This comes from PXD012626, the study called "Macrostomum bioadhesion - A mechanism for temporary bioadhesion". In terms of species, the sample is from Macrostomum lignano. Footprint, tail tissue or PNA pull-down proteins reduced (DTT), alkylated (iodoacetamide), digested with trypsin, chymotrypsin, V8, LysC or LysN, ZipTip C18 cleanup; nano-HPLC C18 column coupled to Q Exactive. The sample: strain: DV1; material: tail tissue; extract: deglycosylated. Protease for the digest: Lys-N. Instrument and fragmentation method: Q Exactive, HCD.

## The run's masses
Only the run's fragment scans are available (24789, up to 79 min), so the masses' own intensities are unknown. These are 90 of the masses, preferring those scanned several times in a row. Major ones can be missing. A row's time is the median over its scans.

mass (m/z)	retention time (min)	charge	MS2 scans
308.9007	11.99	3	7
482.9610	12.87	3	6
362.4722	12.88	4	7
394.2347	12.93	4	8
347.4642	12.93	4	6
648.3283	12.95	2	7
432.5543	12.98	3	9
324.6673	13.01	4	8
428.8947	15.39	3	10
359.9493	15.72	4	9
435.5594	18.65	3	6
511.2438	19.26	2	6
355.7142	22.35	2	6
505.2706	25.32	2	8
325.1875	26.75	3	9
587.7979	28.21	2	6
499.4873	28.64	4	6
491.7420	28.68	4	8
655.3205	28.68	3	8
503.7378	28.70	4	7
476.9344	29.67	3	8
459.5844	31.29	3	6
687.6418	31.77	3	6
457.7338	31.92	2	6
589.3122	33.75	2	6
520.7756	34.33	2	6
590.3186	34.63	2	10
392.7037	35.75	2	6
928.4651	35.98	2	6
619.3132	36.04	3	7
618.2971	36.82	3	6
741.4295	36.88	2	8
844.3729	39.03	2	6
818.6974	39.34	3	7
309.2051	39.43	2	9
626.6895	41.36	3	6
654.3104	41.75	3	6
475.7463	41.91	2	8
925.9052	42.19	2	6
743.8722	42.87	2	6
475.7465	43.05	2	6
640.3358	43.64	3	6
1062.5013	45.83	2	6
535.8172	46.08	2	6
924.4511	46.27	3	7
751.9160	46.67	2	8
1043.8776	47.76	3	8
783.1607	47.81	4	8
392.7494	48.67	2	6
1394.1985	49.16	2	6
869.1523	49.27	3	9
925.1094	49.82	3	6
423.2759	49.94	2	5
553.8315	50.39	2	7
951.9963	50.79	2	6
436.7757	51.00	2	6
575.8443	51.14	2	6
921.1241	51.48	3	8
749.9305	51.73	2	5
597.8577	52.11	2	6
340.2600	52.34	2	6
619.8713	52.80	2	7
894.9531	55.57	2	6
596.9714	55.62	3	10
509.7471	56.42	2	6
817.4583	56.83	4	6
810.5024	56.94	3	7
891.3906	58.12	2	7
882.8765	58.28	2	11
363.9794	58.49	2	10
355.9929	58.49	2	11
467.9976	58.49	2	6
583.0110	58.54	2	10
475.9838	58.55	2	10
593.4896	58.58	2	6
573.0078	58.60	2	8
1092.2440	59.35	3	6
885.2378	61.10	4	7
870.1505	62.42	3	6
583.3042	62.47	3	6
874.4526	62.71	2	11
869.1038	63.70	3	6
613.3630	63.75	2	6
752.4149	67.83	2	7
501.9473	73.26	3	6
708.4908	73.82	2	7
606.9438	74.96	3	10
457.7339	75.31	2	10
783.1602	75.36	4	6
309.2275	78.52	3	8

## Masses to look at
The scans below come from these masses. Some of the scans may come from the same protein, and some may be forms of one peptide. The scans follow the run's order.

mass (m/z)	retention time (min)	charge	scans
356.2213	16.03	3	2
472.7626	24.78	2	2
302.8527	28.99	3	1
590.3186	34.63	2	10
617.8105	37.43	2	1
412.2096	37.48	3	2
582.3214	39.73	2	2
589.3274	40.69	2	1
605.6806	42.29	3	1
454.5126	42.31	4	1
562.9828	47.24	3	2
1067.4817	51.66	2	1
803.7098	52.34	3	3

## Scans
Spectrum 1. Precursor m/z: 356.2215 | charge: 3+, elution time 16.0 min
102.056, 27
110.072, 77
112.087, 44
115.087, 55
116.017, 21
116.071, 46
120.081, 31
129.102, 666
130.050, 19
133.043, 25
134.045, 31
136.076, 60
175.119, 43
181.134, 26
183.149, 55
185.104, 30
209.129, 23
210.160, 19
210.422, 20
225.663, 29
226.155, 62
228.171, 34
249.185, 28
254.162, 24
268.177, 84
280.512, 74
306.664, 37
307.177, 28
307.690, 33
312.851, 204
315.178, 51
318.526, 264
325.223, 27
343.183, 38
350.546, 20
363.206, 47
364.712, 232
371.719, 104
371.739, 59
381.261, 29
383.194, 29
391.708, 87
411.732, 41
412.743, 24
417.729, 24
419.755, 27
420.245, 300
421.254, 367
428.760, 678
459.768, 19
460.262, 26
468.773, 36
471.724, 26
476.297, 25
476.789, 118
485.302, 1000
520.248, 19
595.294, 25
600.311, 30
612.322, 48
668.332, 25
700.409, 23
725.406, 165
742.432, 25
Likeliest peptide: PKVPRRSNL - good
Source protein: Large ribosomal subunit protein eL22 (BOX15_Mlig002252g2, A0A267DFX9)
Interpreted peaks:
102.056, 27 <?>
110.072, 77 <?>
112.087, 44 <immonium R-NH3>
115.087, 55 <?>
116.017, 21 <?>
116.071, 46 <?>
120.081, 31 <?>
129.102, 666 <?>
130.050, 19 <?>
133.043, 25 <?>
134.045, 31 <?>
136.076, 60 <?>
175.119, 43 <?>
181.134, 26 <?>
183.149, 55 <?>
185.104, 30 <?>
209.129, 23 <b_2-NH3>
210.160, 19 <?>
210.422, 20 <?>
225.663, 29 <?>
226.155, 62 <b_2>
228.171, 34 <?>
249.185, 28 <?>
254.162, 24 <?>
268.177, 84 <?>
280.512, 74 <?>
306.664, 37 <?>
307.177, 28 <?>
307.690, 33 <?>
312.851, 204 <?>
315.178, 51 <?>
318.526, 264 <?>
325.223, 27 <b_3>
343.183, 38 <?>
350.546, 20 <p-NH3^3>
363.206, 47 <y_6-NH3^2>
364.712, 232 <?>
371.719, 104 <y_6^2>
371.739, 59 <?>
381.261, 29 <?>
383.194, 29 <?>
391.708, 87 <?>
411.732, 41 <?>
412.743, 24 <y_7-NH3^2>
417.729, 24 <?>
419.755, 27 <?>
420.245, 300 <?>
421.254, 367 <y_7^2>
428.760, 678 <?>
459.768, 19 <b_8-NH3^2>
460.262, 26 <?>
468.773, 36 <?>
471.724, 26 <?>
476.297, 25 <y_8-H2O^2>
476.789, 118 <y_8-NH3^2>
485.302, 1000 <y_8^2>
520.248, 19 <?>
595.294, 25 <?>
600.311, 30 <?>
612.322, 48 <?>
668.332, 25 <?>
700.409, 23 <?>
725.406, 165 <y_6-NH3>
742.432, 25 <y_6>

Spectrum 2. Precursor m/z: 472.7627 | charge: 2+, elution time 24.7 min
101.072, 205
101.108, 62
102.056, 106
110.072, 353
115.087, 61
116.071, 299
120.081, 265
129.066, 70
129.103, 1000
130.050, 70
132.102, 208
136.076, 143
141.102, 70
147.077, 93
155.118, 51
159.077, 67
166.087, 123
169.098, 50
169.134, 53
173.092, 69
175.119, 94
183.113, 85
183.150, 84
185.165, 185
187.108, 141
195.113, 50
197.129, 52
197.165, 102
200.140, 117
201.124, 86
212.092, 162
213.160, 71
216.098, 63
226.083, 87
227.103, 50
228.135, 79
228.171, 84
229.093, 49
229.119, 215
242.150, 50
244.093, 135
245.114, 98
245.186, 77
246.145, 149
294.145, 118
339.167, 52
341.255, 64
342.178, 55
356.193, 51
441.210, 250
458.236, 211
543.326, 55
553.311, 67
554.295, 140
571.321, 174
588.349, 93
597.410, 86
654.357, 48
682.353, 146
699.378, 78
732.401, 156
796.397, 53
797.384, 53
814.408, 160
Likeliest peptide: KTNNLQNL - firm
Source protein: Large ribosomal subunit protein eL22 (BOX15_Mlig002252g2, A0A267DFX9)
Interpreted peaks:
101.072, 205 <immonium Q>
101.108, 62 <a_1>
102.056, 106 <?>
110.072, 353 <?>
115.087, 61 <?>
116.071, 299 <?>
120.081, 265 <?>
129.066, 70 <?>
129.103, 1000 <?>
130.050, 70 <?>
132.102, 208 <y_1>
136.076, 143 <?>
141.102, 70 <?>
147.077, 93 <?>
155.118, 51 <?>
159.077, 67 <?>
166.087, 123 <?>
169.098, 50 <?>
169.134, 53 <?>
173.092, 69 <?>
175.119, 94 <?>
183.113, 85 <?>
183.150, 84 <?>
185.165, 185 <?>
187.108, 141 <?>
195.113, 50 <?>
197.129, 52 <?>
197.165, 102 <?>
200.140, 117 <?>
201.124, 86 <?>
212.092, 162 <?>
213.160, 71 <?>
216.098, 63 <?>
226.083, 87 <?>
227.103, 50 <?>
228.135, 79 <y_2-H2O>
228.171, 84 <?>
229.093, 49 <?>
229.119, 215 <y_2-NH3>
242.150, 50 <?>
244.093, 135 <?>
245.114, 98 <?>
245.186, 77 <?>
246.145, 149 <y_2>
294.145, 118 <?>
339.167, 52 <?>
341.255, 64 <?>
342.178, 55 <int. NNL>
356.193, 51 <y_3-H2O>
441.210, 250 <b_4-NH3>
458.236, 211 <b_4>
543.326, 55 <a_5>
553.311, 67 <b_5-H2O>
554.295, 140 <b_5-NH3>
571.321, 174 <b_5>
588.349, 93 <?>
597.410, 86 <?>
654.357, 48 <?>
682.353, 146 <b_6-NH3>
699.378, 78 <b_6>
732.401, 156 <?>
796.397, 53 <b_7-NH3>
797.384, 53 <?>
814.408, 160 <?>

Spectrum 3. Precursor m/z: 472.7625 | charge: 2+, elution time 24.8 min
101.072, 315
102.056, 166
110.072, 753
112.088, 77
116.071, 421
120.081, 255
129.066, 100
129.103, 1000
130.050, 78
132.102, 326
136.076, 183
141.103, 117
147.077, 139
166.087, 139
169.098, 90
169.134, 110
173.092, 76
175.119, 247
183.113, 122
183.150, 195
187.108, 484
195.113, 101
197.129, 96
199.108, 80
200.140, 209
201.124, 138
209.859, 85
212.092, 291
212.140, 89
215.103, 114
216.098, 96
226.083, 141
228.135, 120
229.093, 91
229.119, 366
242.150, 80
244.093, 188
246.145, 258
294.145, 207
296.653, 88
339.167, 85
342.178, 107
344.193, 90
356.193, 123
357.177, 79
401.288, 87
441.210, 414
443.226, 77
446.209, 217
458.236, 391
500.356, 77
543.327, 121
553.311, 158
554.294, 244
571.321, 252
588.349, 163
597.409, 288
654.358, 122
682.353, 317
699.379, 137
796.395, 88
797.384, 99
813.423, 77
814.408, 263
The same precursor as scan 2 and at about the same time. Shared peaks include that scan's b_4, b_5, b_6, y_1 and y_2.
Likeliest peptide: KTNNLQNL - firm
Source protein: Large ribosomal subunit protein eL22 (BOX15_Mlig002252g2, A0A267DFX9)
Interpreted peaks:
101.072, 315 <immonium Q>
102.056, 166 <?>
110.072, 753 <?>
112.088, 77 <?>
116.071, 421 <?>
120.081, 255 <?>
129.066, 100 <?>
129.103, 1000 <?>
130.050, 78 <?>
132.102, 326 <y_1>
136.076, 183 <?>
141.103, 117 <?>
147.077, 139 <?>
166.087, 139 <?>
169.098, 90 <?>
169.134, 110 <?>
173.092, 76 <?>
175.119, 247 <?>
183.113, 122 <?>
183.150, 195 <?>
187.108, 484 <?>
195.113, 101 <?>
197.129, 96 <?>
199.108, 80 <?>
200.140, 209 <?>
201.124, 138 <?>
209.859, 85 <?>
212.092, 291 <?>
212.140, 89 <b_2-H2O>
215.103, 114 <?>
216.098, 96 <?>
226.083, 141 <?>
228.135, 120 <y_2-H2O>
229.093, 91 <?>
229.119, 366 <y_2-NH3>
242.150, 80 <?>
244.093, 188 <?>
246.145, 258 <y_2>
294.145, 207 <?>
296.653, 88 <?>
339.167, 85 <?>
342.178, 107 <int. NNL>
344.193, 90 <b_3>
356.193, 123 <y_3-H2O>
357.177, 79 <y_3-NH3>
401.288, 87 <?>
441.210, 414 <b_4-NH3>
443.226, 77 <int. TNNL>
446.209, 217 <?>
458.236, 391 <b_4>
500.356, 77 <?>
543.327, 121 <a_5>
553.311, 158 <b_5-H2O>
554.294, 244 <b_5-NH3>
571.321, 252 <b_5>
588.349, 163 <?>
597.409, 288 <?>
654.358, 122 <?>
682.353, 317 <b_6-NH3>
699.379, 137 <b_6>
796.395, 88 <b_7-NH3>
797.384, 99 <?>
813.423, 77 <b_7>
814.408, 263 <?>

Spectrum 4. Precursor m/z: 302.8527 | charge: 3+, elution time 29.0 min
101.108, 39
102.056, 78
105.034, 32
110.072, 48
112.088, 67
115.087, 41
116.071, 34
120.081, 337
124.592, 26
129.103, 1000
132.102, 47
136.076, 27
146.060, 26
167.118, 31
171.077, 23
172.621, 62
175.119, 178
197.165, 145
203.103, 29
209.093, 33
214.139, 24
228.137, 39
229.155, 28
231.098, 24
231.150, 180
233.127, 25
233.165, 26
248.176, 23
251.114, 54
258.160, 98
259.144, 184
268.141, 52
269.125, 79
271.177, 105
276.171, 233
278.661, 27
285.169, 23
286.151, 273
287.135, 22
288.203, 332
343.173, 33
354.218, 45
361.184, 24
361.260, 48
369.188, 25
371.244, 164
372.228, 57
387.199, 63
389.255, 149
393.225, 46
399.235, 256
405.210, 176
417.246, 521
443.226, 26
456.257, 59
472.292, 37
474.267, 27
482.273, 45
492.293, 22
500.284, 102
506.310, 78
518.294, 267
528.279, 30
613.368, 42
Likeliest peptide: KFLTERI - firm
Source protein: Large ribosomal subunit protein eL22 (BOX15_Mlig002252g2, A0A267DFX9)
Interpreted peaks:
101.108, 39 <a_1>
102.056, 78 <immonium E>
105.034, 32 <?>
110.072, 48 <?>
112.088, 67 <immonium R-NH3>
115.087, 41 <?>
116.071, 34 <?>
120.081, 337 <immonium F>
124.592, 26 <?>
129.103, 1000 <?>
132.102, 47 <y_1>
136.076, 27 <?>
146.060, 26 <?>
167.118, 31 <?>
171.077, 23 <?>
172.621, 62 <?>
175.119, 178 <?>
197.165, 145 <?>
203.103, 29 <int. TE-CO>
209.093, 33 <?>
214.139, 24 <?>
228.137, 39 <?>
229.155, 28 <?>
231.098, 24 <int. TE>
231.150, 180 <?>
233.127, 25 <?>
233.165, 26 <?>
248.176, 23 <a_2>
251.114, 54 <?>
258.160, 98 <b_2-H2O>
259.144, 184 <b_2-NH3>
268.141, 52 <int. ER-H2O>
269.125, 79 <?>
271.177, 105 <y_2-NH3>
276.171, 233 <b_2>
278.661, 27 <?>
285.169, 23 <?>
286.151, 273 <int. ER>
287.135, 22 <?>
288.203, 332 <y_2>
343.173, 33 <?>
354.218, 45 <?>
361.184, 24 <?>
361.260, 48 <a_3>
369.188, 25 <int. TER-H2O>
371.244, 164 <b_3-H2O>
372.228, 57 <b_3-NH3>
387.199, 63 <int. TER>
389.255, 149 <b_3>
393.225, 46 <?>
399.235, 256 <y_3-H2O>
405.210, 176 <?>
417.246, 521 <y_3>
443.226, 26 <?>
456.257, 59 <?>
472.292, 37 <b_4-H2O>
474.267, 27 <?>
482.273, 45 <?>
492.293, 22 <?>
500.284, 102 <y_4-H2O>
506.310, 78 <?>
518.294, 267 <y_4>
528.279, 30 <?>
613.368, 42 <y_5-H2O>

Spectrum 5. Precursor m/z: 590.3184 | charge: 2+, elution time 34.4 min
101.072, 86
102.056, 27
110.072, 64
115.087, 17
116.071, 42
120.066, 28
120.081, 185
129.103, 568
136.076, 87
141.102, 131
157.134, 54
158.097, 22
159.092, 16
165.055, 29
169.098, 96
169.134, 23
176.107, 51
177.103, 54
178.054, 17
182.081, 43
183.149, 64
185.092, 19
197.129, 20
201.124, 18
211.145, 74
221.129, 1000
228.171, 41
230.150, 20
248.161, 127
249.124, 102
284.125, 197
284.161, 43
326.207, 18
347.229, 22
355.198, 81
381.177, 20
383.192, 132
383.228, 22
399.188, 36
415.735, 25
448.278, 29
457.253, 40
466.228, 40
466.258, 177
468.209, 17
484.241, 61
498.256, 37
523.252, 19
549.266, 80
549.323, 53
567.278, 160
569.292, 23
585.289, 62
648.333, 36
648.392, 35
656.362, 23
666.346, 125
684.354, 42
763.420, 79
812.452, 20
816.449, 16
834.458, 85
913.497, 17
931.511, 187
Likeliest peptide: unknown

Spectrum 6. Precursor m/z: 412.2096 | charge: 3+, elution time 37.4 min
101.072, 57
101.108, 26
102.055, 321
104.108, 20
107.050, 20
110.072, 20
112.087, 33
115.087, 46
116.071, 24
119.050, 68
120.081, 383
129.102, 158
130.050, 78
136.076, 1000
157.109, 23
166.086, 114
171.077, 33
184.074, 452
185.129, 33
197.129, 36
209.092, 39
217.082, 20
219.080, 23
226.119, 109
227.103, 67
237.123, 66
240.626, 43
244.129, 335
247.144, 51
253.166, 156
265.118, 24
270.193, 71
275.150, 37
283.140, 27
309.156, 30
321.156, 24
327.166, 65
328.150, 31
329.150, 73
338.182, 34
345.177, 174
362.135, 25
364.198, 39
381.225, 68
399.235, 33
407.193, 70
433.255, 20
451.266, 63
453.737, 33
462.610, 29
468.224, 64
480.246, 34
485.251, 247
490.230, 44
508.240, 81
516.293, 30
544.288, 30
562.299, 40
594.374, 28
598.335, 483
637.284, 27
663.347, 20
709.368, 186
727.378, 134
Likeliest peptide: KDTYELRYF - firm
Source protein: Large ribosomal subunit protein eL22 (BOX15_Mlig002252g2, A0A267DFX9)
Interpreted peaks:
101.072, 57 <?>
101.108, 26 <a_1>
102.055, 321 <immonium E>
104.108, 20 <?>
107.050, 20 <?>
110.072, 20 <?>
112.087, 33 <immonium R-NH3>
115.087, 46 <?>
116.071, 24 <?>
119.050, 68 <?>
120.081, 383 <immonium F>
129.102, 158 <?>
130.050, 78 <?>
136.076, 1000 <immonium Y>
157.109, 23 <?>
166.086, 114 <y_1>
171.077, 33 <?>
184.074, 452 <?>
185.129, 33 <?>
197.129, 36 <?>
209.092, 39 <?>
217.082, 20 <int. DT>
219.080, 23 <?>
226.119, 109 <b_2-H2O>
227.103, 67 <b_2-NH3>
237.123, 66 <int. TY-CO>
240.626, 43 <?>
244.129, 335 <b_2>
247.144, 51 <?>
253.166, 156 <?>
265.118, 24 <int. TY>
270.193, 71 <int. LR>
275.150, 37 <?>
283.140, 27 <?>
309.156, 30 <?>
321.156, 24 <?>
327.166, 65 <b_3-H2O>
328.150, 31 <b_3-NH3>
329.150, 73 <y_2>
338.182, 34 <?>
345.177, 174 <b_3>
362.135, 25 <?>
364.198, 39 <?>
381.225, 68 <int. ELR-H2O>
399.235, 33 <int. ELR>
407.193, 70 <?>
433.255, 20 <int. LRY>
451.266, 63 <?>
453.737, 33 <b_7^2>
462.610, 29 <?>
468.224, 64 <y_3-NH3>
480.246, 34 <a_4>
485.251, 247 <y_3>
490.230, 44 <b_4-H2O>
508.240, 81 <b_4>
516.293, 30 <?>
544.288, 30 <?>
562.299, 40 <int. YELR>
594.374, 28 <?>
598.335, 483 <y_4>
637.284, 27 <b_5>
663.347, 20 <?>
709.368, 186 <y_5-H2O>
727.378, 134 <y_5>

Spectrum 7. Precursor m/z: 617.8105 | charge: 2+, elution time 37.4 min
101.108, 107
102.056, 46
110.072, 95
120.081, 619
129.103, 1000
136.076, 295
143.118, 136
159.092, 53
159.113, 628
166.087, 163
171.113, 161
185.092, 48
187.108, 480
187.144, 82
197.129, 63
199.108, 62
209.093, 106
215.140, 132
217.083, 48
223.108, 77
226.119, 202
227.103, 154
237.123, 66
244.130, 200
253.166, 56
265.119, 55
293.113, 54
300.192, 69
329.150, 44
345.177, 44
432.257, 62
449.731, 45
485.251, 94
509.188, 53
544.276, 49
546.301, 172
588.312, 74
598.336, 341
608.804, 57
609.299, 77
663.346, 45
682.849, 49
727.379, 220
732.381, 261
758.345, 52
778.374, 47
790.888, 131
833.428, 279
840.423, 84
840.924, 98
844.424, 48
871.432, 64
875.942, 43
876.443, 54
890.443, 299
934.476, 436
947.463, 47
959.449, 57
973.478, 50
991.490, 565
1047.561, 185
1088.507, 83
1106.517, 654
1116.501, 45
The same neutral mass as scan 6, in a different charge state and at about the same time. Recurring here: that scan's b_2, b_3, y_1, y_2, y_3, y_4 and y_5.
Likeliest peptide: KDTYELRYF - firm
Source protein: Large ribosomal subunit protein eL22 (BOX15_Mlig002252g2, A0A267DFX9)
Interpreted peaks:
101.108, 107 <a_1>
102.056, 46 <immonium E>
110.072, 95 <?>
120.081, 619 <immonium F>
129.103, 1000 <?>
136.076, 295 <immonium Y>
143.118, 136 <?>
159.092, 53 <?>
159.113, 628 <?>
166.087, 163 <y_1>
171.113, 161 <?>
185.092, 48 <?>
187.108, 480 <?>
187.144, 82 <?>
197.129, 63 <?>
199.108, 62 <?>
209.093, 106 <?>
215.140, 132 <?>
217.083, 48 <int. DT>
223.108, 77 <?>
226.119, 202 <b_2-H2O>
227.103, 154 <b_2-NH3>
237.123, 66 <int. TY-CO>
244.130, 200 <b_2>
253.166, 56 <?>
265.119, 55 <int. TY>
293.113, 54 <int. YE>
300.192, 69 <?>
329.150, 44 <y_2>
345.177, 44 <b_3>
432.257, 62 <?>
449.731, 45 <?>
485.251, 94 <y_3>
509.188, 53 <int. DTYE>
544.276, 49 <?>
546.301, 172 <?>
588.312, 74 <?>
598.336, 341 <y_4>
608.804, 57 <p-H2O^2>
609.299, 77 <p-NH3^2>
663.346, 45 <?>
682.849, 49 <?>
727.379, 220 <y_5>
732.381, 261 <?>
758.345, 52 <?>
778.374, 47 <?>
790.888, 131 <?>
833.428, 279 <?>
840.423, 84 <?>
840.924, 98 <?>
844.424, 48 <?>
871.432, 64 <?>
875.942, 43 <?>
876.443, 54 <?>
890.443, 299 <y_6>
934.476, 436 <?>
947.463, 47 <?>
959.449, 57 <?>
973.478, 50 <y_7-H2O>
991.490, 565 <y_7>
1047.561, 185 <?>
1088.507, 83 <y_8-H2O>
1106.517, 654 <y_8>
1116.501, 45 <?>

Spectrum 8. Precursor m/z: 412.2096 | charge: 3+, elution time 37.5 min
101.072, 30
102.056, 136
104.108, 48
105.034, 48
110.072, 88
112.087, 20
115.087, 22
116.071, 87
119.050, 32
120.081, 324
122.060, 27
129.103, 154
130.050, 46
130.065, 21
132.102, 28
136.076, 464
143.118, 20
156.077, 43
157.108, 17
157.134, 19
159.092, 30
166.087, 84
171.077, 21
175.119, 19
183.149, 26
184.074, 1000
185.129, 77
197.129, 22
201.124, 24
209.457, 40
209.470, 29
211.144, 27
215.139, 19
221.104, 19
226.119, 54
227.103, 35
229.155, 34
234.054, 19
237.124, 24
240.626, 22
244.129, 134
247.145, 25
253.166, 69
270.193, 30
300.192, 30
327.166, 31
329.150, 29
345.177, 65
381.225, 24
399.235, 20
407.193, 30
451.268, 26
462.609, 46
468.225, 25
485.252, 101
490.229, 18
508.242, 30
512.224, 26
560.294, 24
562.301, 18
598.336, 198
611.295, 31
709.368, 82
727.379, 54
Same precursor as scan 6 and at about the same time. Shared peaks include scan 6's b_2, b_3, b_4, y_1, y_2, y_3, y_4 and y_5.
Likeliest peptide: KDTYELRYF - firm
Source protein: Large ribosomal subunit protein eL22 (BOX15_Mlig002252g2, A0A267DFX9)
Interpreted peaks:
101.072, 30 <?>
102.056, 136 <immonium E>
104.108, 48 <?>
105.034, 48 <?>
110.072, 88 <?>
112.087, 20 <immonium R-NH3>
115.087, 22 <?>
116.071, 87 <?>
119.050, 32 <?>
120.081, 324 <immonium F>
122.060, 27 <?>
129.103, 154 <?>
130.050, 46 <?>
130.065, 21 <?>
132.102, 28 <?>
136.076, 464 <immonium Y>
143.118, 20 <?>
156.077, 43 <?>
157.108, 17 <?>
157.134, 19 <?>
159.092, 30 <?>
166.087, 84 <y_1>
171.077, 21 <?>
175.119, 19 <?>
183.149, 26 <?>
184.074, 1000 <?>
185.129, 77 <?>
197.129, 22 <?>
201.124, 24 <?>
209.457, 40 <?>
209.470, 29 <?>
211.144, 27 <?>
215.139, 19 <?>
221.104, 19 <?>
226.119, 54 <b_2-H2O>
227.103, 35 <b_2-NH3>
229.155, 34 <?>
234.054, 19 <?>
237.124, 24 <?>
240.626, 22 <?>
244.129, 134 <b_2>
247.145, 25 <?>
253.166, 69 <?>
270.193, 30 <?>
300.192, 30 <?>
327.166, 31 <b_3-H2O>
329.150, 29 <y_2>
345.177, 65 <b_3>
381.225, 24 <int. ELR-H2O>
399.235, 20 <int. ELR>
407.193, 30 <?>
451.268, 26 <?>
462.609, 46 <?>
468.225, 25 <y_3-NH3>
485.252, 101 <y_3>
490.229, 18 <b_4-H2O>
508.242, 30 <b_4>
512.224, 26 <?>
560.294, 24 <?>
562.301, 18 <int. YELR>
598.336, 198 <y_4>
611.295, 31 <?>
709.368, 82 <y_5-H2O>
727.379, 54 <y_5>

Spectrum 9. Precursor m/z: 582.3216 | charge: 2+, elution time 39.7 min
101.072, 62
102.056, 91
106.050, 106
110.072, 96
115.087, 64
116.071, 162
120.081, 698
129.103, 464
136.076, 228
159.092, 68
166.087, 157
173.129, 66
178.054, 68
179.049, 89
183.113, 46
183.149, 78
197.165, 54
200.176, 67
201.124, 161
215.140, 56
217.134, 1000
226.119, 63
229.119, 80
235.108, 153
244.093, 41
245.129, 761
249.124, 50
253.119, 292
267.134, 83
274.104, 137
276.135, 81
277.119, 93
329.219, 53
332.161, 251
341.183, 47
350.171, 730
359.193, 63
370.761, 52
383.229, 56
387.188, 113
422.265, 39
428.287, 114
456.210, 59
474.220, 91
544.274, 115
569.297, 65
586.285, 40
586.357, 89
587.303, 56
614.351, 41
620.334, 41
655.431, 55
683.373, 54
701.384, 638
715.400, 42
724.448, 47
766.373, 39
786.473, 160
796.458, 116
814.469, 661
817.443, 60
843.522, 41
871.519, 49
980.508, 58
Likeliest peptide: KVTVSADIPFS - firm
Source protein: Large ribosomal subunit protein eL22 (BOX15_Mlig002252g2, A0A267DFX9)
Interpreted peaks:
101.072, 62 <?>
102.056, 91 <?>
106.050, 106 <y_1>
110.072, 96 <?>
115.087, 64 <?>
116.071, 162 <?>
120.081, 698 <immonium F>
129.103, 464 <?>
136.076, 228 <?>
159.092, 68 <?>
166.087, 157 <?>
173.129, 66 <int. VT-CO>
178.054, 68 <?>
179.049, 89 <?>
183.113, 46 <int. VT-H2O>
183.149, 78 <?>
197.165, 54 <?>
200.176, 67 <a_2>
201.124, 161 <int. VT>
215.140, 56 <?>
217.134, 1000 <int. PF-CO>
226.119, 63 <?>
229.119, 80 <int. DI>
235.108, 153 <y_2-H2O>
244.093, 41 <?>
245.129, 761 <int. PF>
249.124, 50 <?>
253.119, 292 <y_2>
267.134, 83 <?>
274.104, 137 <int. SAD>
276.135, 81 <?>
277.119, 93 <?>
329.219, 53 <b_3>
332.161, 251 <y_3-H2O>
341.183, 47 <?>
350.171, 730 <y_3>
359.193, 63 <int. TVSA>
370.761, 52 <?>
383.229, 56 <?>
387.188, 113 <int. SADI>
422.265, 39 <?>
428.287, 114 <b_4>
456.210, 59 <?>
474.220, 91 <?>
544.274, 115 <?>
569.297, 65 <?>
586.285, 40 <?>
586.357, 89 <b_6>
587.303, 56 <?>
614.351, 41 <?>
620.334, 41 <?>
655.431, 55 <?>
683.373, 54 <b_7-H2O>
701.384, 638 <b_7>
715.400, 42 <?>
724.448, 47 <?>
766.373, 39 <?>
786.473, 160 <a_8>
796.458, 116 <b_8-H2O>
814.469, 661 <b_8>
817.443, 60 <?>
843.522, 41 <?>
871.519, 49 <?>
980.508, 58 <?>

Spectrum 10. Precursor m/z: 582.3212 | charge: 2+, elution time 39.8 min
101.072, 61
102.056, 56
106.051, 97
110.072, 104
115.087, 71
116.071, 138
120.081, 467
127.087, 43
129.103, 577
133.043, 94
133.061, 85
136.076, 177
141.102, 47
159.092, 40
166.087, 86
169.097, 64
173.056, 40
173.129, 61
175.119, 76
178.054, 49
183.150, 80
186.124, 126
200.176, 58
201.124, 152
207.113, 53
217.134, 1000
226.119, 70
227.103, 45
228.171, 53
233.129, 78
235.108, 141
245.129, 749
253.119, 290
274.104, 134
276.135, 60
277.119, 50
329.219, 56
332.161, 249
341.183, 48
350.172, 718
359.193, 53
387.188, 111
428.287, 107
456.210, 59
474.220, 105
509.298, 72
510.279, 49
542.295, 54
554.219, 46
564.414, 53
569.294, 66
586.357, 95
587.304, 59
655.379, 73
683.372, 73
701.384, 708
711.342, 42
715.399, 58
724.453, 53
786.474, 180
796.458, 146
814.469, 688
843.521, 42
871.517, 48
The same precursor as scan 9 and at about the same time. The peaks in common include that scan's b_3, b_4, b_6, b_7, b_8, y_1, y_2 and y_3.
Likeliest peptide: KVTVSADIPFS - firm
Source protein: Large ribosomal subunit protein eL22 (BOX15_Mlig002252g2, A0A267DFX9)
Interpreted peaks:
101.072, 61 <?>
102.056, 56 <?>
106.051, 97 <y_1>
110.072, 104 <?>
115.087, 71 <?>
116.071, 138 <?>
120.081, 467 <immonium F>
127.087, 43 <?>
129.103, 577 <?>
133.043, 94 <?>
133.061, 85 <?>
136.076, 177 <?>
141.102, 47 <?>
159.092, 40 <?>
166.087, 86 <?>
169.097, 64 <?>
173.056, 40 <?>
173.129, 61 <int. VT-CO>
175.119, 76 <?>
178.054, 49 <?>
183.150, 80 <?>
186.124, 126 <?>
200.176, 58 <a_2>
201.124, 152 <int. VT>
207.113, 53 <?>
217.134, 1000 <int. PF-CO>
226.119, 70 <?>
227.103, 45 <?>
228.171, 53 <b_2>
233.129, 78 <?>
235.108, 141 <y_2-H2O>
245.129, 749 <int. PF>
253.119, 290 <y_2>
274.104, 134 <int. SAD>
276.135, 60 <?>
277.119, 50 <?>
329.219, 56 <b_3>
332.161, 249 <y_3-H2O>
341.183, 48 <?>
350.172, 718 <y_3>
359.193, 53 <int. TVSA>
387.188, 111 <int. SADI>
428.287, 107 <b_4>
456.210, 59 <?>
474.220, 105 <?>
509.298, 72 <?>
510.279, 49 <?>
542.295, 54 <?>
554.219, 46 <?>
564.414, 53 <?>
569.294, 66 <?>
586.357, 95 <b_6>
587.304, 59 <?>
655.379, 73 <?>
683.372, 73 <b_7-H2O>
701.384, 708 <b_7>
711.342, 42 <?>
715.399, 58 <?>
724.453, 53 <?>
786.474, 180 <a_8>
796.458, 146 <b_8-H2O>
814.469, 688 <b_8>
843.521, 42 <?>
871.517, 48 <?>

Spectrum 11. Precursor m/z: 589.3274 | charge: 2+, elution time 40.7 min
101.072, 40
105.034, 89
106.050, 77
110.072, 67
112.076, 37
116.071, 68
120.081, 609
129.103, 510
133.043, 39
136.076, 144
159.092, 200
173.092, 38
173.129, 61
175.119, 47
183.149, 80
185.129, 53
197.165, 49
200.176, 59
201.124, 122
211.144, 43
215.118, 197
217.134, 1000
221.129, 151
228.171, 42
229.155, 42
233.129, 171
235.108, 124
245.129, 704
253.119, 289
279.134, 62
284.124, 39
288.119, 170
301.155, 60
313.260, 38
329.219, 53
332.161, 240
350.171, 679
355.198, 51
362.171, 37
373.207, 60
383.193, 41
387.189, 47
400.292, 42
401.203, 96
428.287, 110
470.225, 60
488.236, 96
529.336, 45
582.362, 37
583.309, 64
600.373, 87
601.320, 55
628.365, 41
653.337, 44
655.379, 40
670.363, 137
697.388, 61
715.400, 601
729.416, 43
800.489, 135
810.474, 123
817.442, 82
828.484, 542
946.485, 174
Likeliest peptide: KVTVTADIPFS - firm
Source protein: a variant or close relative of Large ribosomal subunit protein eL22 (BOX15_Mlig002252g2, A0A267DFX9)
Interpreted peaks:
101.072, 40 <?>
105.034, 89 <?>
106.050, 77 <y_1>
110.072, 67 <?>
112.076, 37 <?>
116.071, 68 <?>
120.081, 609 <immonium F>
129.103, 510 <?>
133.043, 39 <?>
136.076, 144 <?>
159.092, 200 <?>
173.092, 38 <int. TA>
173.129, 61 <int. VT-CO>
175.119, 47 <?>
183.149, 80 <?>
185.129, 53 <?>
197.165, 49 <?>
200.176, 59 <a_2>
201.124, 122 <int. VT>
211.144, 43 <b_2-NH3>
215.118, 197 <?>
217.134, 1000 <int. PF-CO>
221.129, 151 <?>
228.171, 42 <b_2>
229.155, 42 <?>
233.129, 171 <?>
235.108, 124 <y_2-H2O>
245.129, 704 <int. PF>
253.119, 289 <y_2>
279.134, 62 <?>
284.124, 39 <?>
288.119, 170 <int. TAD>
301.155, 60 <?>
313.260, 38 <?>
329.219, 53 <b_3>
332.161, 240 <y_3-H2O>
350.171, 679 <y_3>
355.198, 51 <?>
362.171, 37 <?>
373.207, 60 <int. TVTA>
383.193, 41 <?>
387.189, 47 <int. VTAD>
400.292, 42 <a_4>
401.203, 96 <int. TADI>
428.287, 110 <b_4>
470.225, 60 <?>
488.236, 96 <?>
529.336, 45 <b_5>
582.362, 37 <b_6-H2O>
583.309, 64 <?>
600.373, 87 <b_6>
601.320, 55 <?>
628.365, 41 <?>
653.337, 44 <?>
655.379, 40 <?>
670.363, 137 <?>
697.388, 61 <b_7-H2O>
715.400, 601 <b_7>
729.416, 43 <?>
800.489, 135 <a_8>
810.474, 123 <b_8-H2O>
817.442, 82 <?>
828.484, 542 <b_8>
946.485, 174 <?>

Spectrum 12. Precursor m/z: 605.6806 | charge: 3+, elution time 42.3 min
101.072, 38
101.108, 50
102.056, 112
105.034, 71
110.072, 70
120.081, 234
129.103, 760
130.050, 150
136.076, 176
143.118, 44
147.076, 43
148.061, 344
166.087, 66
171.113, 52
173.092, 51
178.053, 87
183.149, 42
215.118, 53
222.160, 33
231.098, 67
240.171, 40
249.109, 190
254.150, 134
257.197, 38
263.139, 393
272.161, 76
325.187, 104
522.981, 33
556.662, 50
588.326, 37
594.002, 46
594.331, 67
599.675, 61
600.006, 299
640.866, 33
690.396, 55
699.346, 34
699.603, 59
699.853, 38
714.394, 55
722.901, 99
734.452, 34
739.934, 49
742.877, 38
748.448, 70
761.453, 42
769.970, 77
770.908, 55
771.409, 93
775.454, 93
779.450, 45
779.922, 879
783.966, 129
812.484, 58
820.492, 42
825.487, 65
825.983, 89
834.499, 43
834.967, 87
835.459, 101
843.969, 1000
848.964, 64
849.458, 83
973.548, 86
Likeliest peptide: KKNSLRDWLRVVATE - firm
Source protein: Large ribosomal subunit protein eL22 (BOX15_Mlig002252g2, A0A267DFX9)
Interpreted peaks:
101.072, 38 <?>
101.108, 50 <a_1>
102.056, 112 <immonium E>
105.034, 71 <?>
110.072, 70 <?>
120.081, 234 <?>
129.103, 760 <b_2^2>
130.050, 150 <y_1-H2O>
136.076, 176 <?>
143.118, 44 <int. VA-CO>
147.076, 43 <?>
148.061, 344 <y_1>
166.087, 66 <?>
171.113, 52 <int. VA>
173.092, 51 <int. AT>
178.053, 87 <?>
183.149, 42 <?>
215.118, 53 <?>
222.160, 33 <?>
231.098, 67 <y_2-H2O>
240.171, 40 <b_2-NH3>
249.109, 190 <y_2>
254.150, 134 <int. VAT-H2O>
257.197, 38 <b_2>
263.139, 393 <?>
272.161, 76 <int. VAT>
325.187, 104 <?>
522.981, 33 <?>
556.662, 50 <?>
588.326, 37 <?>
594.002, 46 <?>
594.331, 67 <?>
599.675, 61 <p-H2O^3>
600.006, 299 <p-NH3^3>
640.866, 33 <b_10-NH3^2>
690.396, 55 <b_11-NH3^2>
699.346, 34 <?>
699.603, 59 <?>
699.853, 38 <?>
714.394, 55 <y_12-NH3^2>
722.901, 99 <y_12^2>
734.452, 34 <?>
739.934, 49 <b_12-NH3^2>
742.877, 38 <?>
748.448, 70 <b_12^2>
761.453, 42 <?>
769.970, 77 <?>
770.908, 55 <?>
771.409, 93 <y_13-NH3^2>
775.454, 93 <b_13-NH3^2>
779.450, 45 <?>
779.922, 879 <y_13^2>
783.966, 129 <b_13^2>
812.484, 58 <?>
820.492, 42 <?>
825.487, 65 <b_14-H2O^2>
825.983, 89 <b_14-NH3^2>
834.499, 43 <?>
834.967, 87 <y_14-H2O^2>
835.459, 101 <y_14-NH3^2>
843.969, 1000 <y_14^2>
848.964, 64 <?>
849.458, 83 <?>
973.548, 86 <y_8>

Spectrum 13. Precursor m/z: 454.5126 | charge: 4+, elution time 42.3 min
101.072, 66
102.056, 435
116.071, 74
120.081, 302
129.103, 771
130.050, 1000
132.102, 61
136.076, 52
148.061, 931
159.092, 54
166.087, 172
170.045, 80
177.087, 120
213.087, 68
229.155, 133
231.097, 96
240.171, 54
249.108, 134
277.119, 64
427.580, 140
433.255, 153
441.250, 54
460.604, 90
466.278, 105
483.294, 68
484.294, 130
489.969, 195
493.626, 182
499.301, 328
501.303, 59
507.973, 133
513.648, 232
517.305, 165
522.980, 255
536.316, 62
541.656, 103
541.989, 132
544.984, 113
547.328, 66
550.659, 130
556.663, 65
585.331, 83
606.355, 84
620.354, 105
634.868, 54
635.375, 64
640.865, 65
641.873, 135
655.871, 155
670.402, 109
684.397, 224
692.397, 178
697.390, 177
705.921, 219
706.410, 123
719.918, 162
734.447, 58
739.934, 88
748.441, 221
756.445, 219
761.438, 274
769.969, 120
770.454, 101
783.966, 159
Same neutral mass as scan 12, in a different charge state and at about the same time. Recurring here: scan 12's b_2^2, b_12^2, b_13^2, y_1 and y_2.
Likeliest peptide: KKNSLRDWLRVVATE - good
Source protein: Large ribosomal subunit protein eL22 (BOX15_Mlig002252g2, A0A267DFX9)
Interpreted peaks:
101.072, 66 <?>
102.056, 435 <immonium E>
116.071, 74 <?>
120.081, 302 <?>
129.103, 771 <b_2^2>
130.050, 1000 <y_1-H2O>
132.102, 61 <?>
136.076, 52 <?>
148.061, 931 <y_1>
159.092, 54 <immonium W>
166.087, 172 <?>
170.045, 80 <?>
177.087, 120 <?>
213.087, 68 <?>
229.155, 133 <?>
231.097, 96 <y_2-H2O>
240.171, 54 <b_2-NH3>
249.108, 134 <y_2>
277.119, 64 <?>
427.580, 140 <?>
433.255, 153 <b_10^3>
441.250, 54 <b_4-NH3>
460.604, 90 <?>
466.278, 105 <b_11^3>
483.294, 68 <?>
484.294, 130 <?>
489.969, 195 <?>
493.626, 182 <?>
499.301, 328 <b_12^3>
501.303, 59 <?>
507.973, 133 <?>
513.648, 232 <?>
517.305, 165 <?>
522.980, 255 <b_13^3>
536.316, 62 <?>
541.656, 103 <?>
541.989, 132 <?>
544.984, 113 <?>
547.328, 66 <?>
550.659, 130 <?>
556.663, 65 <b_14^3>
585.331, 83 <?>
606.355, 84 <?>
620.354, 105 <?>
634.868, 54 <?>
635.375, 64 <?>
640.865, 65 <b_10-NH3^2>
641.873, 135 <?>
655.871, 155 <?>
670.402, 109 <?>
684.397, 224 <?>
692.397, 178 <?>
697.390, 177 <?>
705.921, 219 <?>
706.410, 123 <?>
719.918, 162 <?>
734.447, 58 <?>
739.934, 88 <b_12-NH3^2>
748.441, 221 <b_12^2>
756.445, 219 <?>
761.438, 274 <?>
769.969, 120 <?>
770.454, 101 <?>
783.966, 159 <b_13^2>

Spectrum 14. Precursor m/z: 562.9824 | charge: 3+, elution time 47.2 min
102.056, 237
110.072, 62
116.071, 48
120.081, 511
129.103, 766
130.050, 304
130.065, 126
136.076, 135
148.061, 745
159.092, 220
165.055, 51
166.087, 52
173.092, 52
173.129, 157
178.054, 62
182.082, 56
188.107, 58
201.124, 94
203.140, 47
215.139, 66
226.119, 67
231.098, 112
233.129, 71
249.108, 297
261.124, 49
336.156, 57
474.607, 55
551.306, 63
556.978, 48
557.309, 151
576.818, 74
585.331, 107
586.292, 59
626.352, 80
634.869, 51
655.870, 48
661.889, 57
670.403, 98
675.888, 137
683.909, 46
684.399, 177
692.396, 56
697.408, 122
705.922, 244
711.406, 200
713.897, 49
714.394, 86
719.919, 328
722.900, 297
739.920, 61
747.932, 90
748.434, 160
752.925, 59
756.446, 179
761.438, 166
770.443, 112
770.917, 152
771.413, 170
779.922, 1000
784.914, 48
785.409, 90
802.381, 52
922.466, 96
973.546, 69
Relative to scan 12, this peptide measures about 128.09 Da lighter. The peaks in common include that scan's y_1, y_2, y_8, y_12^2 and y_13^2. Moved by the same mass, divided by the ion's charge: that scan's b_12^2 to 684.399 (b_11^2 here), b_13^2 to 719.919 (b_12^2 here).
Likeliest peptide: KNSLRDWLRVVATE - firm
Source protein: Large ribosomal subunit protein eL22 (BOX15_Mlig002252g2, A0A267DFX9)
Interpreted peaks:
102.056, 237 <immonium E>
110.072, 62 <?>
116.071, 48 <?>
120.081, 511 <?>
129.103, 766 <?>
130.050, 304 <y_1-H2O>
130.065, 126 <?>
136.076, 135 <?>
148.061, 745 <y_1>
159.092, 220 <immonium W>
165.055, 51 <?>
166.087, 52 <?>
173.092, 52 <int. AT>
173.129, 157 <int. SL-CO>
178.054, 62 <?>
182.082, 56 <?>
188.107, 58 <?>
201.124, 94 <int. SL>
203.140, 47 <?>
215.139, 66 <?>
226.119, 67 <b_2-NH3>
231.098, 112 <y_2-H2O>
233.129, 71 <?>
249.108, 297 <y_2>
261.124, 49 <?>
336.156, 57 <?>
474.607, 55 <?>
551.306, 63 <?>
556.978, 48 <p-H2O^3>
557.309, 151 <p-NH3^3>
576.818, 74 <b_9-NH3^2>
585.331, 107 <b_9^2>
586.292, 59 <?>
626.352, 80 <b_10-NH3^2>
634.869, 51 <b_10^2>
655.870, 48 <?>
661.889, 57 <?>
670.403, 98 <?>
675.888, 137 <b_11-NH3^2>
683.909, 46 <?>
684.399, 177 <b_11^2>
692.396, 56 <?>
697.408, 122 <?>
705.922, 244 <?>
711.406, 200 <b_12-NH3^2>
713.897, 49 <y_12-H2O^2>
714.394, 86 <b_6>
719.919, 328 <b_12^2>
722.900, 297 <y_12^2>
739.920, 61 <?>
747.932, 90 <?>
748.434, 160 <?>
752.925, 59 <?>
756.446, 179 <?>
761.438, 166 <b_13-H2O^2>
770.443, 112 <b_13^2>
770.917, 152 <y_13-H2O^2>
771.413, 170 <y_13-NH3^2>
779.922, 1000 <y_13^2>
784.914, 48 <?>
785.409, 90 <?>
802.381, 52 <?>
922.466, 96 <?>
973.546, 69 <y_8>

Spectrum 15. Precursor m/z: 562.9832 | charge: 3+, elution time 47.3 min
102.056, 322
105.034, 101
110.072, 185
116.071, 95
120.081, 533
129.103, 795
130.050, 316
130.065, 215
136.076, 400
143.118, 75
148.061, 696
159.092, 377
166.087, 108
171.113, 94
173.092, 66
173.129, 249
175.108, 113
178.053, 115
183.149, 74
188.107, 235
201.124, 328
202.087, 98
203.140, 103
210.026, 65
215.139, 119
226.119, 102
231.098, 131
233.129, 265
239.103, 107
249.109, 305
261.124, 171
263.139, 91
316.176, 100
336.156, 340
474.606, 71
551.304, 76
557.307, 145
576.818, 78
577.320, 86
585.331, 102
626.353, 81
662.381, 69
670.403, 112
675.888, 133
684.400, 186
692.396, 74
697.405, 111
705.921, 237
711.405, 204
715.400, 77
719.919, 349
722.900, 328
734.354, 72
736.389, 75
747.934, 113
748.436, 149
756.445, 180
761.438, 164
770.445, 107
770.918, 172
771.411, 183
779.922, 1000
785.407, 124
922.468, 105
Same precursor as scan 14 and at about the same time. Shared peaks include that scan's b_9^2, b_11^2, b_12^2, b_13^2, y_1, y_2, y_12^2 and y_13^2.
Likeliest peptide: KNSLRDWLRVVATE - good
Source protein: Large ribosomal subunit protein eL22 (BOX15_Mlig002252g2, A0A267DFX9)
Interpreted peaks:
102.056, 322 <immonium E>
105.034, 101 <?>
110.072, 185 <?>
116.071, 95 <?>
120.081, 533 <?>
129.103, 795 <?>
130.050, 316 <y_1-H2O>
130.065, 215 <?>
136.076, 400 <?>
143.118, 75 <int. VA-CO>
148.061, 696 <y_1>
159.092, 377 <immonium W>
166.087, 108 <?>
171.113, 94 <int. VA>
173.092, 66 <int. AT>
173.129, 249 <int. SL-CO>
175.108, 113 <?>
178.053, 115 <?>
183.149, 74 <?>
188.107, 235 <?>
201.124, 328 <int. SL>
202.087, 98 <?>
203.140, 103 <?>
210.026, 65 <?>
215.139, 119 <?>
226.119, 102 <b_2-NH3>
231.098, 131 <y_2-H2O>
233.129, 265 <?>
239.103, 107 <?>
249.109, 305 <y_2>
261.124, 171 <?>
263.139, 91 <?>
316.176, 100 <?>
336.156, 340 <?>
474.606, 71 <?>
551.304, 76 <?>
557.307, 145 <p-NH3^3>
576.818, 78 <b_9-NH3^2>
577.320, 86 <b_9-NH3^2 M+1>
585.331, 102 <b_9^2>
626.353, 81 <b_10-NH3^2>
662.381, 69 <?>
670.403, 112 <?>
675.888, 133 <b_11-NH3^2>
684.400, 186 <b_11^2>
692.396, 74 <?>
697.405, 111 <?>
705.921, 237 <?>
711.405, 204 <b_12-NH3^2>
715.400, 77 <?>
719.919, 349 <b_12^2>
722.900, 328 <y_12^2>
734.354, 72 <?>
736.389, 75 <?>
747.934, 113 <?>
748.436, 149 <?>
756.445, 180 <?>
761.438, 164 <b_13-H2O^2>
770.445, 107 <b_13^2>
770.918, 172 <y_13-H2O^2>
771.411, 183 <y_13-NH3^2>
779.922, 1000 <y_13^2>
785.407, 124 <?>
922.468, 105 <?>

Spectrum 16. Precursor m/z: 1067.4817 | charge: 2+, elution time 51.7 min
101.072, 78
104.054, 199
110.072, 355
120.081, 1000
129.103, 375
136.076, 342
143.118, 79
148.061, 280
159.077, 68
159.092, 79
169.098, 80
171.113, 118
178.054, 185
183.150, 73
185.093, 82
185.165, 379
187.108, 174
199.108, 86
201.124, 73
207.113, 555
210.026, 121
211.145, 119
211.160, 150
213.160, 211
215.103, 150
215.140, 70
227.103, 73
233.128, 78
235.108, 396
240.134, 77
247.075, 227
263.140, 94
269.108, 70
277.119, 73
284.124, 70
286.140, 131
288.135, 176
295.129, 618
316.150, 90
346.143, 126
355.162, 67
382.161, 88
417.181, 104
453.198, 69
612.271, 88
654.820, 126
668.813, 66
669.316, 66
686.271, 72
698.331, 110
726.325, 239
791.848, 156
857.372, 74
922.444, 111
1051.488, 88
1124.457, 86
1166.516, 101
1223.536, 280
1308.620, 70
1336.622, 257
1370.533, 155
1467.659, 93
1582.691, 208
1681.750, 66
Likeliest peptide: VIDC[Carbamidomethyl]THPVEDGIMDVASFE - tentative; alternatively VLDC[Carbamidomethyl]THPVEDGIMDVASFE - tentative
The I/L forms fit the peaks equally well.
Source protein: Large ribosomal subunit protein eL22 (BOX15_Mlig002252g2, A0A267DFX9)
Interpreted peaks for the first candidate:
101.072, 78 <?>
104.054, 199 <immonium M>
110.072, 355 <immonium H>
120.081, 1000 <immonium F>
129.103, 375 <?>
136.076, 342 <?>
143.118, 79 <int. GI-CO>
148.061, 280 <y_1>
159.077, 68 <int. AS>
159.092, 79 <?>
169.098, 80 <?>
171.113, 118 <int. GI>
178.054, 185 <?>
183.150, 73 <?>
185.093, 82 <?>
185.165, 379 <a_2>
187.108, 174 <int. DV-CO>
199.108, 86 <?>
201.124, 73 <?>
207.113, 555 <int. SF-CO>
210.026, 121 <?>
211.145, 119 <?>
211.160, 150 <?>
213.160, 211 <b_2>
215.103, 150 <int. DV>
215.140, 70 <?>
227.103, 73 <?>
233.128, 78 <?>
235.108, 396 <int. SF>
240.134, 77 <?>
247.075, 227 <int. MD>
263.140, 94 <?>
269.108, 70 <?>
277.119, 73 <y_2-H2O>
284.124, 70 <?>
286.140, 131 <int. DGI>
288.135, 176 <?>
295.129, 618 <y_2>
316.150, 90 <?>
346.143, 126 <int. MDV>
355.162, 67 <?>
382.161, 88 <y_3>
417.181, 104 <int. DGIM>
453.198, 69 <y_4>
612.271, 88 <b_11^2>
654.820, 126 <?>
668.813, 66 <b_12^2>
669.316, 66 <b_12^2 M+1>
686.271, 72 <?>
698.331, 110 <a_6>
726.325, 239 <b_6>
791.848, 156 <b_14^2>
857.372, 74 <?>
922.444, 111 <b_8>
1051.488, 88 <b_9>
1124.457, 86 <?>
1166.516, 101 <b_10>
1223.536, 280 <b_11>
1308.620, 70 <a_12>
1336.622, 257 <b_12>
1370.533, 155 <?>
1467.659, 93 <b_13>
1582.691, 208 <b_14>
1681.750, 66 <b_15>

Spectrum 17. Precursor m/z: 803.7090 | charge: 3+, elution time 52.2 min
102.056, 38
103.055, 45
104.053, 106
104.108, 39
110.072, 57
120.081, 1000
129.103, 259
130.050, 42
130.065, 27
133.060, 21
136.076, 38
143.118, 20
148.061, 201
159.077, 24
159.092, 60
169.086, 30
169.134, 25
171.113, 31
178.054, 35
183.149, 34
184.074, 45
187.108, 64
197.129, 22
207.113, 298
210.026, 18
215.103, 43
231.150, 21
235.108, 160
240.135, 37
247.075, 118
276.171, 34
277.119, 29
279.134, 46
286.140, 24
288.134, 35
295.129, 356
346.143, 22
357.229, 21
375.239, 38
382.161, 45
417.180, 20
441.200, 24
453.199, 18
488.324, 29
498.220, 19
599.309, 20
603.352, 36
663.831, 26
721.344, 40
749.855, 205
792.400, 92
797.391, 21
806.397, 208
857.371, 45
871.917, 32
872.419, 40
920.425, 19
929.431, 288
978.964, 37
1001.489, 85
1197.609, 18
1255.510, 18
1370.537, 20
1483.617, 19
Likeliest peptide: KFVIDC[Carbamidomethyl]THPVEDGIMDVASFE - tentative; alternatively KFVLDC[Carbamidomethyl]THPVEDGIMDVASFE - tentative
The I/L forms fit the peaks equally well.
Source protein: Large ribosomal subunit protein eL22 (BOX15_Mlig002252g2, A0A267DFX9)
Interpreted peaks for the first candidate:
102.056, 38 <immonium E>
103.055, 45 <?>
104.053, 106 <immonium M>
104.108, 39 <?>
110.072, 57 <immonium H>
120.081, 1000 <immonium F>
129.103, 259 <?>
130.050, 42 <y_1-H2O>
130.065, 27 <?>
133.060, 21 <?>
136.076, 38 <?>
143.118, 20 <int. GI-CO>
148.061, 201 <y_1>
159.077, 24 <int. AS>
159.092, 60 <?>
169.086, 30 <?>
169.134, 25 <int. PV-CO>
171.113, 31 <int. GI>
178.054, 35 <?>
183.149, 34 <?>
184.074, 45 <?>
187.108, 64 <int. DV-CO>
197.129, 22 <int. PV>
207.113, 298 <int. SF-CO>
210.026, 18 <?>
215.103, 43 <int. DV>
231.150, 21 <?>
235.108, 160 <int. SF>
240.135, 37 <?>
247.075, 118 <int. MD>
276.171, 34 <b_2>
277.119, 29 <y_2-H2O>
279.134, 46 <?>
286.140, 24 <int. DGI>
288.134, 35 <?>
295.129, 356 <y_2>
346.143, 22 <int. MDV>
357.229, 21 <b_3-H2O>
375.239, 38 <b_3>
382.161, 45 <y_3>
417.180, 20 <int. DGIM>
441.200, 24 <int. PVED>
453.199, 18 <y_4>
488.324, 29 <b_4>
498.220, 19 <int. PVEDG>
599.309, 20 <b_10^2>
603.352, 36 <b_5>
663.831, 26 <b_11^2>
721.344, 40 <b_12^2>
749.855, 205 <b_13^2>
792.400, 92 <?>
797.391, 21 <b_14-H2O^2>
806.397, 208 <b_14^2>
857.371, 45 <?>
871.917, 32 <b_15^2>
872.419, 40 <b_15^2 M+1>
920.425, 19 <b_16-H2O^2>
929.431, 288 <b_16^2>
978.964, 37 <b_17^2>
1001.489, 85 <b_8>
1197.609, 18 <b_10>
1255.510, 18 <?>
1370.537, 20 <?>
1483.617, 19 <?>

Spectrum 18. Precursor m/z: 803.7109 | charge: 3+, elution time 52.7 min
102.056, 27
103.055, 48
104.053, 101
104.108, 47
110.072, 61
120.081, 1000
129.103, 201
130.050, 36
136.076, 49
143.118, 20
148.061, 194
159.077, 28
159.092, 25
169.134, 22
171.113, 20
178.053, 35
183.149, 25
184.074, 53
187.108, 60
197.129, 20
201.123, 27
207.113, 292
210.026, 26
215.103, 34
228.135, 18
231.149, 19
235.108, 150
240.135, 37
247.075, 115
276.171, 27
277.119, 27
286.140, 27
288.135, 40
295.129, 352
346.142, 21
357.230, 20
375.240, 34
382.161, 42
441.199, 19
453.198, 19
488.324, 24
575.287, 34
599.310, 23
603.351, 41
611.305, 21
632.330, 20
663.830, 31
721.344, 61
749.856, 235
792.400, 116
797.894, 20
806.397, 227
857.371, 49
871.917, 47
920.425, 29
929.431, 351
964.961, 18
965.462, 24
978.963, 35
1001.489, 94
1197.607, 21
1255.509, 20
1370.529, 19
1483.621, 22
Likeliest peptide: KFVIDC[Carbamidomethyl]THPVEDGIMDVASFE - tentative; alternatively KFVLDC[Carbamidomethyl]THPVEDGIMDVASFE - tentative
The I/L forms fit the peaks equally well.
Source protein: Large ribosomal subunit protein eL22 (BOX15_Mlig002252g2, A0A267DFX9)
Interpreted peaks for the first candidate:
102.056, 27 <immonium E>
103.055, 48 <?>
104.053, 101 <immonium M>
104.108, 47 <?>
110.072, 61 <immonium H>
120.081, 1000 <immonium F>
129.103, 201 <?>
130.050, 36 <y_1-H2O>
136.076, 49 <?>
143.118, 20 <int. GI-CO>
148.061, 194 <y_1>
159.077, 28 <int. AS>
159.092, 25 <?>
169.134, 22 <int. PV-CO>
171.113, 20 <int. GI>
178.053, 35 <?>
183.149, 25 <?>
184.074, 53 <?>
187.108, 60 <int. DV-CO>
197.129, 20 <int. PV>
201.123, 27 <?>
207.113, 292 <int. SF-CO>
210.026, 26 <?>
215.103, 34 <int. DV>
228.135, 18 <?>
231.149, 19 <?>
235.108, 150 <int. SF>
240.135, 37 <?>
247.075, 115 <int. MD>
276.171, 27 <b_2>
277.119, 27 <y_2-H2O>
286.140, 27 <int. DGI>
288.135, 40 <?>
295.129, 352 <y_2>
346.142, 21 <int. MDV>
357.230, 20 <b_3-H2O>
375.240, 34 <b_3>
382.161, 42 <y_3>
441.199, 19 <int. PVED>
453.198, 19 <y_4>
488.324, 24 <b_4>
575.287, 34 <?>
599.310, 23 <b_10^2>
603.351, 41 <b_5>
611.305, 21 <int. PVEDGI>
632.330, 20 <?>
663.830, 31 <b_11^2>
721.344, 61 <b_12^2>
749.856, 235 <b_13^2>
792.400, 116 <?>
797.894, 20 <?>
806.397, 227 <b_14^2>
857.371, 49 <?>
871.917, 47 <b_15^2>
920.425, 29 <b_16-H2O^2>
929.431, 351 <b_16^2>
964.961, 18 <?>
965.462, 24 <?>
978.963, 35 <b_17^2>
1001.489, 94 <b_8>
1197.607, 21 <b_10>
1255.509, 20 <?>
1370.529, 19 <?>
1483.621, 22 <?>

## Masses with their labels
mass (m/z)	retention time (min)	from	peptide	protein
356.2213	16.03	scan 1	PKVPRRSNL	Large ribosomal subunit protein eL22 (A0A267DFX9)
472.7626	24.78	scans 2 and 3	KTNNLQNL	Large ribosomal subunit protein eL22 (A0A267DFX9)
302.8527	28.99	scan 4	KFLTERI	Large ribosomal subunit protein eL22 (A0A267DFX9)
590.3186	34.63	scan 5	unlabelled	-
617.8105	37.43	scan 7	KDTYELRYF	Large ribosomal subunit protein eL22 (A0A267DFX9)
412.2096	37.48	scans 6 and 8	KDTYELRYF	Large ribosomal subunit protein eL22 (A0A267DFX9)
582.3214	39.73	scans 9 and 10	KVTVSADIPFS	Large ribosomal subunit protein eL22 (A0A267DFX9)
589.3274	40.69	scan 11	KVTVTADIPFS	a variant or close relative of Large ribosomal subunit protein eL22 (A0A267DFX9)
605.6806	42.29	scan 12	KKNSLRDWLRVVATE	Large ribosomal subunit protein eL22 (A0A267DFX9)
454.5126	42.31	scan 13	KKNSLRDWLRVVATE	Large ribosomal subunit protein eL22 (A0A267DFX9)
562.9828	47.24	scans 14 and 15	KNSLRDWLRVVATE	Large ribosomal subunit protein eL22 (A0A267DFX9)
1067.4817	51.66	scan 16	VIDC[Carbamidomethyl]THPVEDGIMDVASFE (I or L uncertain)	Large ribosomal subunit protein eL22 (A0A267DFX9)
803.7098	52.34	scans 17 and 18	KFVIDC[Carbamidomethyl]THPVEDGIMDVASFE (I or L uncertain)	Large ribosomal subunit protein eL22 (A0A267DFX9)

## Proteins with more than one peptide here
- Scans 1, 2, 3, 4, 6, 7, 8, 9, 10, 11, 12, 13, 14, 15, 16, 17 and 18: 10 peptides of Large ribosomal subunit protein eL22 (BOX15_Mlig002252g2, A0A267DFX9) or of its close relatives.